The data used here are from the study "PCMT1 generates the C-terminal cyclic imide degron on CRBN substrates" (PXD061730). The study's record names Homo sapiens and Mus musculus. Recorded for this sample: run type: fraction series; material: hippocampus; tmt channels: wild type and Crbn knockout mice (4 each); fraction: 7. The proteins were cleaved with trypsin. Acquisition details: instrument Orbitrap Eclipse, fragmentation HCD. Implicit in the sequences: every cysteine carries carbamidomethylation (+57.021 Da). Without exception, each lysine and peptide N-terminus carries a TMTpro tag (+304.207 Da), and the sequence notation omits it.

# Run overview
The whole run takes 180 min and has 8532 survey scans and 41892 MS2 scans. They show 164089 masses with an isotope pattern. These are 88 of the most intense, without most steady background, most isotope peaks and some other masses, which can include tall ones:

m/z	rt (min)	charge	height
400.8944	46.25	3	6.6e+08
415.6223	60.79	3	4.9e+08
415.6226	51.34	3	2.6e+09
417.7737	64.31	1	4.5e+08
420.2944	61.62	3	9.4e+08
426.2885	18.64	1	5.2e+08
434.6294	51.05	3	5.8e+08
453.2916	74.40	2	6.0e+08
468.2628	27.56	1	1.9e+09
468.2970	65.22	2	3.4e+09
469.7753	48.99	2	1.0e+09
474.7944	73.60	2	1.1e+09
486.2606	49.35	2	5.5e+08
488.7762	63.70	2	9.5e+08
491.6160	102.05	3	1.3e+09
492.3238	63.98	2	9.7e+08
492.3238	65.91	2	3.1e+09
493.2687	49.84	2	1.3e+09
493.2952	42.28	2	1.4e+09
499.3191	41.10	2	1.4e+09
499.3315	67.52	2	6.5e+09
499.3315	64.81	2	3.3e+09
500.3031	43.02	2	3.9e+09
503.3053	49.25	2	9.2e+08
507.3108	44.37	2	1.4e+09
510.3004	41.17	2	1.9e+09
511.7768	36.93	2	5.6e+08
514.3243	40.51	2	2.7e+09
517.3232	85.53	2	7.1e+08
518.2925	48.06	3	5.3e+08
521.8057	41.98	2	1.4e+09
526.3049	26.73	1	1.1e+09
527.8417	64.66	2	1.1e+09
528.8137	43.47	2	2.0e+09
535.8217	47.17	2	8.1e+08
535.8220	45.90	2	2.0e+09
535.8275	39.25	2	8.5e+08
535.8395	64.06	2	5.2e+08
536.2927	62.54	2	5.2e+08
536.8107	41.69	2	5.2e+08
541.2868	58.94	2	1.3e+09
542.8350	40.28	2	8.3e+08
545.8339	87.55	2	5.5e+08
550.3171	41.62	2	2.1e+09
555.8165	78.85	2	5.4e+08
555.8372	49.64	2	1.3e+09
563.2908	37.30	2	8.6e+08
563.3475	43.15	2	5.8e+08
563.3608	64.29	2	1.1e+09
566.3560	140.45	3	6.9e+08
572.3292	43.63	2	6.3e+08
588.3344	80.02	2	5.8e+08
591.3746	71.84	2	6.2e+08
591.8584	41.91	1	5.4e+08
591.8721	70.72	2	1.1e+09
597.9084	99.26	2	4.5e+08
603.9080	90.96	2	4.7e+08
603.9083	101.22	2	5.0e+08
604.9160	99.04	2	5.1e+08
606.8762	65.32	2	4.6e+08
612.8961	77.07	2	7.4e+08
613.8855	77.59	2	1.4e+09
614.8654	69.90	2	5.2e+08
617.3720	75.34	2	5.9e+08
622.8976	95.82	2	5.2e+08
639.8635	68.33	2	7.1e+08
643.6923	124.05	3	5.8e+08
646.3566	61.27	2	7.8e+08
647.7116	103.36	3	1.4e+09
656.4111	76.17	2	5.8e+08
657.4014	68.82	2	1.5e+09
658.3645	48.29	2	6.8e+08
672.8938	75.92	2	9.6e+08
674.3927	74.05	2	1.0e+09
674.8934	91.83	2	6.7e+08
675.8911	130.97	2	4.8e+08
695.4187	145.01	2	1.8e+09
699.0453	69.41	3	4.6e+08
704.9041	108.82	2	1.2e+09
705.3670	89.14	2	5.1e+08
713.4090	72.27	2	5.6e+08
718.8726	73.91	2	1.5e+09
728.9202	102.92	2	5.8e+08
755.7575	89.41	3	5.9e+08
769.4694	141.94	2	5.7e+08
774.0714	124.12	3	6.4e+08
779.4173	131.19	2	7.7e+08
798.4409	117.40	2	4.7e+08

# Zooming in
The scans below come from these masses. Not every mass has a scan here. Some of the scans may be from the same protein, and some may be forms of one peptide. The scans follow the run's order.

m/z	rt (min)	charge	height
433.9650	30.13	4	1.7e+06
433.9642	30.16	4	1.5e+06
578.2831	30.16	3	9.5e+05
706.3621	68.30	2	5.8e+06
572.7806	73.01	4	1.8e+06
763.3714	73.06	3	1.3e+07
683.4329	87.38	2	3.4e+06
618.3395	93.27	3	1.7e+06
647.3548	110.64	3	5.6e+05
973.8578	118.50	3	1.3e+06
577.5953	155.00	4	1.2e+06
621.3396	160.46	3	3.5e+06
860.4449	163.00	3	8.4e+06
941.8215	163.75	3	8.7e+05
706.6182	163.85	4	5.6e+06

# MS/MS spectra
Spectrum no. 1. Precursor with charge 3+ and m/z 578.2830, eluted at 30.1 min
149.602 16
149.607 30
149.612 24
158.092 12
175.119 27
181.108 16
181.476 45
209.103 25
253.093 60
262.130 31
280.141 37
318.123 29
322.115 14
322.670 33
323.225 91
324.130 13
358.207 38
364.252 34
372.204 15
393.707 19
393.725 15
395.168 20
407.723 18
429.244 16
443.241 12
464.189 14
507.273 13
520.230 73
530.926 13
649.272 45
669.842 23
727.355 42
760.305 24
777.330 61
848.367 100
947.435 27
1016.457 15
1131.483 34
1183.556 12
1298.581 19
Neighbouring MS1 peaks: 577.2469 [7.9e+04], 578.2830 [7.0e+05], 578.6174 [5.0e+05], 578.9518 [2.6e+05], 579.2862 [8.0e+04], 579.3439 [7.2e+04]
Ion assignments: y1 +R = 175.119 | y4 +GQC = 520.230 | y5 +E = 649.272 | y6 +Q = 777.330 | y7 +A = 848.367 | y8 +V = 947.435 | b5^2+ = 393.707 | b6^2+ +V = 443.241 | y1-17 = 158.092 | y2-17 = 318.123 | y6-17 = 760.305 | y9-18 = 1016.457 | y10-18 = 1131.483 | int. AHD = 324.130
Best candidate: AAHDSVAQEGQCR, 99%

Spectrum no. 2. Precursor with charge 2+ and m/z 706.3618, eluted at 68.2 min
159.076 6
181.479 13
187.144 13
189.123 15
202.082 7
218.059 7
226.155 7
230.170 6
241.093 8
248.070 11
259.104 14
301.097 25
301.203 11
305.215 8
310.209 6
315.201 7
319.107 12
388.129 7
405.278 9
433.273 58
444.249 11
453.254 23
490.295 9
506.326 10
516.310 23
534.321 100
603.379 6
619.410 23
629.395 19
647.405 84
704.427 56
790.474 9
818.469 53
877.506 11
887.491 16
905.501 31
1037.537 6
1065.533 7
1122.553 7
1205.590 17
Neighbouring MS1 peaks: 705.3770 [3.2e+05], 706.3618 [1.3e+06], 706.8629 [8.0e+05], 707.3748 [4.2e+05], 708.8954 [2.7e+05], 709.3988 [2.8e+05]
Ion assignments: y2 +IG = 189.123 | b1 +Q = 433.273 | b2 +T = 534.321 | b3 +I = 647.405 | b4 +G = 704.427 | b5 +N = 818.469 | b6 +S = 905.501 | b7 +C = 1065.533 | b8 +G = 1122.553 | b2-18 = 516.310 | b3-18 = 629.395 | b6-18 = 887.491 | b9-18 = 1205.590 | a1 = 405.278 | a2 = 506.326 | a3 = 619.410 | a5 = 790.474 | a6 = 877.506 | a7 = 1037.537 | int. GT = 159.076 | int. NS = 202.082 | int. CG = 218.059 | int. GNS-18 = 241.093 | int. SC = 248.070 | int. GNS = 259.104 | int. CGT-18 = 301.097 | int. CGT = 319.107 | intact tag = 305.215
Best candidate: QTIGNSCGTIG, 99%

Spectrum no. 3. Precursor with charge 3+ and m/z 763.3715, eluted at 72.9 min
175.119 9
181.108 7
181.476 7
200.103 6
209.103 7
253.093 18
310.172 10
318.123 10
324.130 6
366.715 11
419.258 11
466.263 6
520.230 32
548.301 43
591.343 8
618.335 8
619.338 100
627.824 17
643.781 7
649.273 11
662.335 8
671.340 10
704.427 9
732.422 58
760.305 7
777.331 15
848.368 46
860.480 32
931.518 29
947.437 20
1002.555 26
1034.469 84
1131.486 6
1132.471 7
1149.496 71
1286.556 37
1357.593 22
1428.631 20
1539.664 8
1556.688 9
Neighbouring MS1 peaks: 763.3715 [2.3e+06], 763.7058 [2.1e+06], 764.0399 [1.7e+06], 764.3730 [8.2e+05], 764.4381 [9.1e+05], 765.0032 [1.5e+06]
Against scan 1, this peptide measures about 555.27 Da heavier. Shared peaks include that scan's y1, y4, y5, y6, y7 and y8. Shifted by that mass, divided by the ion's charge: scan 1's b5^2+ to 671.340 (b10^2+ here).
Ion assignments: y1 +R = 175.119 | y4 +GQC = 520.230 | y5 +E = 649.273 | y6 +Q = 777.331 | y7 +A = 848.368 | y8 +V = 947.437 | y9 +S = 1034.469 | y10 +D = 1149.496 | y11 +H = 1286.556 | y11^2+ = 643.781 | y12 +A = 1357.593 | y13 +A = 1428.631 | y14 +Q = 1556.688 | b1 +N = 419.258 | b2 +E = 548.301 | b3 +A = 619.338 | b4 +I = 732.422 | b5 +Q = 860.480 | b6 +A = 931.518 | b7 +A = 1002.555 | b9^2+ +HD = 627.824 | b10^2+ +S = 671.340 | y2-17 = 318.123 | y6-17 = 760.305 | y10-18 = 1131.486 | y10-17 = 1132.471 | y14-17 = 1539.664 | b10-18^2+ = 662.335 | a3 = 591.343 | a4 = 704.427 | int. AH-28 = 181.108 | int. QA = 200.103 | int. AH = 209.103 | int. HD = 253.093 | int. AHD = 324.130
Best candidate: NEAIQAAHDSVAQEGQCR, 99%

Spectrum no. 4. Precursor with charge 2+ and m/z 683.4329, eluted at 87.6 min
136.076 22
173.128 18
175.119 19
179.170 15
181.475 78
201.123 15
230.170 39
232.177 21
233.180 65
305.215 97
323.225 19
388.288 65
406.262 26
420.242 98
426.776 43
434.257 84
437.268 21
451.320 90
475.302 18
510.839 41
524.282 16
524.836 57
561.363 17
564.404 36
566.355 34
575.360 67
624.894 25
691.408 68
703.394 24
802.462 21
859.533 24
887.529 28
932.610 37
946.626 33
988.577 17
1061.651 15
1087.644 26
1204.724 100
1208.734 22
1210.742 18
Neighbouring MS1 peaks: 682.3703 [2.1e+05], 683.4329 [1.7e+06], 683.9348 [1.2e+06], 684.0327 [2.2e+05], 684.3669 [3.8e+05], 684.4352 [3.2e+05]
Ion assignments: y1 +K = 451.320 | y2 +L = 564.404 | y6 = 932.610 | b1 +E = 434.257 | b4 +PTA = 703.394 | b5 +V = 802.462 | a1 = 406.262 | intact tag = 305.215
Best candidate: EPTAVLK, 98%

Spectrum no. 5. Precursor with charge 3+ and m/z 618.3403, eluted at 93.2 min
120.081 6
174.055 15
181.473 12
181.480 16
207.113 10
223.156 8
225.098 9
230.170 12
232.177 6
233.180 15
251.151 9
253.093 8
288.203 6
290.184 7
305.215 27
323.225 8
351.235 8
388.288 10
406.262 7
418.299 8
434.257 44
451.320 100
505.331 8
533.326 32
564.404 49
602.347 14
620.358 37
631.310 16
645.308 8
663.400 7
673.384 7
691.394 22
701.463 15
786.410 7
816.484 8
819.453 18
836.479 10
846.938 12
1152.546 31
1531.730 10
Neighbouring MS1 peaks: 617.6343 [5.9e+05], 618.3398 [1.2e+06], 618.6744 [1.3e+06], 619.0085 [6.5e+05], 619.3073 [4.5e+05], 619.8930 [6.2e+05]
Ion assignments: y1 +K = 451.320 | y2 +L = 564.404 | y3 +H = 701.463 | y3^2+ = 351.235 | y4 +D = 816.484 | b1 +E = 434.257 | b2 +V = 533.326 | b3 +S = 620.358 | b4 +A = 691.394 | b5 +Q = 819.453 | b7 +W[Dioxidation]D = 1152.546 | b8^2+ +H = 645.308 | b3-18 = 602.347 | b4-18 = 673.384 | a1 = 406.262 | a2 = 505.331 | a4 = 663.400 | int. HL-28 = 223.156 | int. DH-28 = 225.098 | int. HL = 251.151 | int. DH = 253.093 | intact tag = 305.215
Best candidate: EVSAQW[Dioxidation]DHLK, 90%

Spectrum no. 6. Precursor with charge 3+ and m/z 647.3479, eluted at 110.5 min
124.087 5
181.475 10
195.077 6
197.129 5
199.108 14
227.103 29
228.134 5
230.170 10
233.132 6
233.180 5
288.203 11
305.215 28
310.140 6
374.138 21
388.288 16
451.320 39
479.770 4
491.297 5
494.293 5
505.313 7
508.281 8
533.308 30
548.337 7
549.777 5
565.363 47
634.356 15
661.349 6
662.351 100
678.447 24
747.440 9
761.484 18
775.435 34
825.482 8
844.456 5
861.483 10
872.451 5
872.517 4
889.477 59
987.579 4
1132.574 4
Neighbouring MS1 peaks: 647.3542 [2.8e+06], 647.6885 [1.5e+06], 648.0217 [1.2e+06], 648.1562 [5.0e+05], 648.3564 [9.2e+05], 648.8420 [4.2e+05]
Ion assignments: y1 +K = 451.320 | y2 +N = 565.363 | y3 +L = 678.447 | y4 +M[Oxidation] = 825.482 | b2 +PM = 533.308 | b3 +E = 662.351 | b4 +I = 775.435 | b5 +N = 889.477 | y2-17 = 548.337 | y4-64 = 761.484 | y6-64 = 987.579 | b5-17 = 872.451 | a2 = 505.313 | a3 = 634.356 | a4 = 747.440 | a5 = 861.483 | int. PE-28 = 199.108 | int. PE = 227.103 | int. IN = 228.134 | int. PEM[Oxidation] = 374.138 | intact tag = 305.215
Best candidate: PMEINPEM[Oxidation]LNK, 90%

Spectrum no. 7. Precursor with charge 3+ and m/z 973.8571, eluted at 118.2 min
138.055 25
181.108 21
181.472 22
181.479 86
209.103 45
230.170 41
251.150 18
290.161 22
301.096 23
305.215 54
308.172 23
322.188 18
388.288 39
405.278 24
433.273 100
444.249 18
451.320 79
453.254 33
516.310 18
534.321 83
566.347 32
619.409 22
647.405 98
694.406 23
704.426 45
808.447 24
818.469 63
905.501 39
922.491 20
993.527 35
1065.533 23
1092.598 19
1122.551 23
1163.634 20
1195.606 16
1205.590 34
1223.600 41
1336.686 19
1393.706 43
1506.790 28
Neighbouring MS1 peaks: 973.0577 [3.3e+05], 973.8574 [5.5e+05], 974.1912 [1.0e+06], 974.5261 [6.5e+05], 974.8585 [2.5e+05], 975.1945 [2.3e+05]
Compared with scan 2, the neutral mass is about 1507.84 Da heavier. The peaks in common include that scan's b1, b2, b3, b4, b5, b6, b7 and b8.
Ion assignments: y1 +K = 451.320 | y2 +D = 566.347 | y3 +Q = 694.406 | y4 +N = 808.447 | y5 +N = 922.491 | y6 +A = 993.527 | y7 +V = 1092.598 | y8 +A = 1163.634 | b1 +Q = 433.273 | b2 +T = 534.321 | b3 +I = 647.405 | b4 +G = 704.426 | b5 +N = 818.469 | b6 +S = 905.501 | b7 +C = 1065.533 | b8 +G = 1122.551 | b9 +T = 1223.600 | b10 +I = 1336.686 | b11 +G = 1393.706 | b12 +L = 1506.790 | b2-18 = 516.310 | b9-18 = 1205.590 | a1 = 405.278 | a3 = 619.409 | a9 = 1195.606 | int. HA-28 = 181.108 | int. HA = 209.103 | int. IH = 251.150 | int. HAV = 308.172 | int. IHA = 322.188 | intact tag = 305.215
Best candidate: QTIGNSCGTIGLIHAVANNQDK, 99%

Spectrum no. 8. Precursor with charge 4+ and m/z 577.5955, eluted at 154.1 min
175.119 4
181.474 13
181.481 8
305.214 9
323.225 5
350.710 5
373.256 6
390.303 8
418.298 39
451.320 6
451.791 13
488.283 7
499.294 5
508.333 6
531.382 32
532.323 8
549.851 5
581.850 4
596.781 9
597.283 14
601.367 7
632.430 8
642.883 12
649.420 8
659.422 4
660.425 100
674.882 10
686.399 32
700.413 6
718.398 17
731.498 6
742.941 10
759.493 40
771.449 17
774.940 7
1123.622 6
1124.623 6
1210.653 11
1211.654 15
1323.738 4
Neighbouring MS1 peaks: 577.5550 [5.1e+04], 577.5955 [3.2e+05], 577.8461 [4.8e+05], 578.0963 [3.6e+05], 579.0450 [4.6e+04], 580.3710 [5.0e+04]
Ion assignments: y1 +K = 451.320 | y3 +PT = 649.420 | y5^2+ +PR = 451.791 | y6^2+ +L = 508.333 | y7^2+ +M[Oxidation] = 581.850 | y9^2+ +GE = 674.882 | y10^2+ +S = 718.398 | y11^2+ +L = 774.940 | b1 +L = 418.298 | b2 +L = 531.382 | b3 +E = 660.425 | b4 +V = 759.493 | y7-64^2+ = 549.851 | y9-64^2+ = 642.883 | y10-64^2+ = 686.399 | y11-64^2+ = 742.941 | a1 = 390.303 | a3 = 632.430 | a4 = 731.498 | intact tag = 305.214
Best candidate: LLEVLSGEM[Oxidation]LPRPTK, 99%

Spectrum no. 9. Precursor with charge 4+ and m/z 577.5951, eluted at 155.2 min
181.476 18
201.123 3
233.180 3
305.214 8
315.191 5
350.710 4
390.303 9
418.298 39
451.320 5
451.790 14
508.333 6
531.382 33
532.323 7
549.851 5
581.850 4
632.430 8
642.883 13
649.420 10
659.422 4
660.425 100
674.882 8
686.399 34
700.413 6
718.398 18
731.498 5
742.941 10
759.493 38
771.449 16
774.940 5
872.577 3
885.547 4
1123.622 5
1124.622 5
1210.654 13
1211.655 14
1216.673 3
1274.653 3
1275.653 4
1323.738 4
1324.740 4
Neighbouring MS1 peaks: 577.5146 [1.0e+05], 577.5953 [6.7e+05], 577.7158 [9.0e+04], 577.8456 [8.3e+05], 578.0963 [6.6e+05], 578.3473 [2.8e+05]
Same precursor as scan 8. The peaks in common include that scan's y1, y3, y5^2+, y6^2+, y7^2+, y9^2+, y10^2+ and y11^2+.
Ion assignments: y1 +K = 451.320 | y3 +PT = 649.420 | y5^2+ +PR = 451.790 | y6^2+ +L = 508.333 | y7^2+ +M[Oxidation] = 581.850 | y9^2+ +GE = 674.882 | y10^2+ +S = 718.398 | y11^2+ +L = 774.940 | b1 +L = 418.298 | b2 +L = 531.382 | b3 +E = 660.425 | b4 +V = 759.493 | b5 +L = 872.577 | y5-17 = 885.547 | y7-64^2+ = 549.851 | y9-64^2+ = 642.883 | y10-64^2+ = 686.399 | y11-64^2+ = 742.941 | a1 = 390.303 | a3 = 632.430 | a4 = 731.498 | int. LS = 201.123 | intact tag = 305.214
Best candidate: LLEVLSGEM[Oxidation]LPRPTK, 99%

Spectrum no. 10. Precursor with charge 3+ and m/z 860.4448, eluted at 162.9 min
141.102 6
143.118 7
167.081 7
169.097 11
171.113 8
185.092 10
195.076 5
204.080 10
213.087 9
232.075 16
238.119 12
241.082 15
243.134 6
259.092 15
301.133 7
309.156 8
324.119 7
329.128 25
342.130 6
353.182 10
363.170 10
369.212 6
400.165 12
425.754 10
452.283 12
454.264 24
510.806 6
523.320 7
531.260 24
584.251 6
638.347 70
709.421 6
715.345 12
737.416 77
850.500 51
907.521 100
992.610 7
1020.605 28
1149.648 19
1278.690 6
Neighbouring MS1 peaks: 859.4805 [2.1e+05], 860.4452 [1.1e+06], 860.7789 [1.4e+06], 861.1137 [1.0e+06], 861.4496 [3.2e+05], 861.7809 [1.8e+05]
Ion assignments: y3 +CAL = 363.170 | y5 +PA = 531.260 | y7 +PS = 715.345 | b1 +F = 452.283 | b2 +A = 523.320 | b3 +D = 638.347 | b4 +V = 737.416 | b5 +L = 850.500 | b6 +G = 907.521 | b7 +L = 1020.605 | b8 +E = 1149.648 | b9 +E = 1278.690 | a4 = 709.421 | a7 = 992.610 | int. PA-28 = 141.102 | int. LG-28 = 143.118 | int. PS-18 = 167.081 | int. PA = 169.097 | int. LG = 171.113 | int. PS = 185.092 | int. AC-28 = 204.080 | int. AC = 232.075 | int. EE-18 = 241.082 | int. LE = 243.134 | int. EE = 259.092 | int. PAC = 329.128 | int. PSPA = 353.182 | int. PACA = 400.165 | int. PSPACA = 584.251
Best candidate: FADVLGLEEETLGSVPSPACAL, 99%

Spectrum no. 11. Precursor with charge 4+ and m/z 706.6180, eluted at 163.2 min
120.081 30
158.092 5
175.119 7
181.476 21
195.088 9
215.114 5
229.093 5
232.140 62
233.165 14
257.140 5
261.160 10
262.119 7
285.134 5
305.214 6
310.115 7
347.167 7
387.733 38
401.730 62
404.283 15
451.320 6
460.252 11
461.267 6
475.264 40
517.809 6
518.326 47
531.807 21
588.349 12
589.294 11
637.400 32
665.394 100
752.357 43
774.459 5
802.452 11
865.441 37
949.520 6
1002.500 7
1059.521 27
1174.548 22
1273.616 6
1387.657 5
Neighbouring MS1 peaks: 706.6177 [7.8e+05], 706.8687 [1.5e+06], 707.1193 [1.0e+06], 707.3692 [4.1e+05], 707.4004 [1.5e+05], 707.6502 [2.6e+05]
Ion assignments: y1 +R = 175.119 | y2 +G = 232.140 | y3 +D = 347.167 | y4 +L = 460.252 | y5 +E = 589.294 | y6 +Y = 752.357 | y7 +L = 865.441 | y8 +H = 1002.500 | y9 +G = 1059.521 | y10 +D = 1174.548 | y11 +V = 1273.616 | y12 +N = 1387.657 | b1 +V = 404.283 | b2 +N = 518.326 | b3 +F = 665.394 | b4 +H = 802.452 | b4^2+ = 401.730 | b5 +F = 949.520 | b5^2+ = 475.264 | b6^2+ +I = 531.807 | b7^2+ +L = 588.349 | y1-17 = 158.092 | y2-17 = 215.114 | a3 = 637.400 | a4 = 774.459 | int. GH = 195.088 | int. NN = 229.093 | int. FI-28 = 233.165 | int. FH-28 = 257.140 | int. FI = 261.160 | int. NF = 262.119 | int. FH = 285.134 | int. DGH = 310.115 | immonium F = 120.081 | intact tag = 305.214
Best candidate: VNFHFILFNNVDGHLYELDGR, 99%

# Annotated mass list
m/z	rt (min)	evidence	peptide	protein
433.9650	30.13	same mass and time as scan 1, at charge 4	AAHDSVAQEGQCR	Uchl1
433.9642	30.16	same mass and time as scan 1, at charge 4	AAHDSVAQEGQCR	Uchl1
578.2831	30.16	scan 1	AAHDSVAQEGQCR	Uchl1
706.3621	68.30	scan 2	QTIGNSCGTIG	Uchl1
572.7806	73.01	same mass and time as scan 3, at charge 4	NEAIQAAHDSVAQEGQCR	Uchl1
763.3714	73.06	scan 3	NEAIQAAHDSVAQEGQCR	Uchl1
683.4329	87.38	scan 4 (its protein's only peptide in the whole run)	EPTAVLK	HEATR1 (rests on one peptide)
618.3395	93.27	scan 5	EVSAQW[Dioxidation]DHLK	Sptb
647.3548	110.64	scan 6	PMEINPEM[Oxidation]LNK	Uchl1
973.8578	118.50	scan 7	QTIGNSCGTIGLIHAVANNQDK	Uchl1
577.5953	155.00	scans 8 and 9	LLEVLSGEM[Oxidation]LPRPTK	Sptb
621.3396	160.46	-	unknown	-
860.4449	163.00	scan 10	FADVLGLEEETLGSVPSPACAL	Uchl1
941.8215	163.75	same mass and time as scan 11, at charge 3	VNFHFILFNNVDGHLYELDGR	Uchl1
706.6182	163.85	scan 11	VNFHFILFNNVDGHLYELDGR	Uchl1

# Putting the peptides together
- Scans 1, 2, 3, 6, 7, 10 and 11: 7 peptides of Ubiquitin carboxyl-terminal hydrolase isozyme L1 (Uchl1, Q9R0P9). These scans cover residues 5-15, 28-49, 84-105, 136-153 and 158-178 of its 223 residues.
- Scans 5, 8 and 9: 2 peptides of Spectrin beta chain, erythrocytic (Sptb, P15508). These scans cover residues 91-105 and 712-721 of its 2128 residues.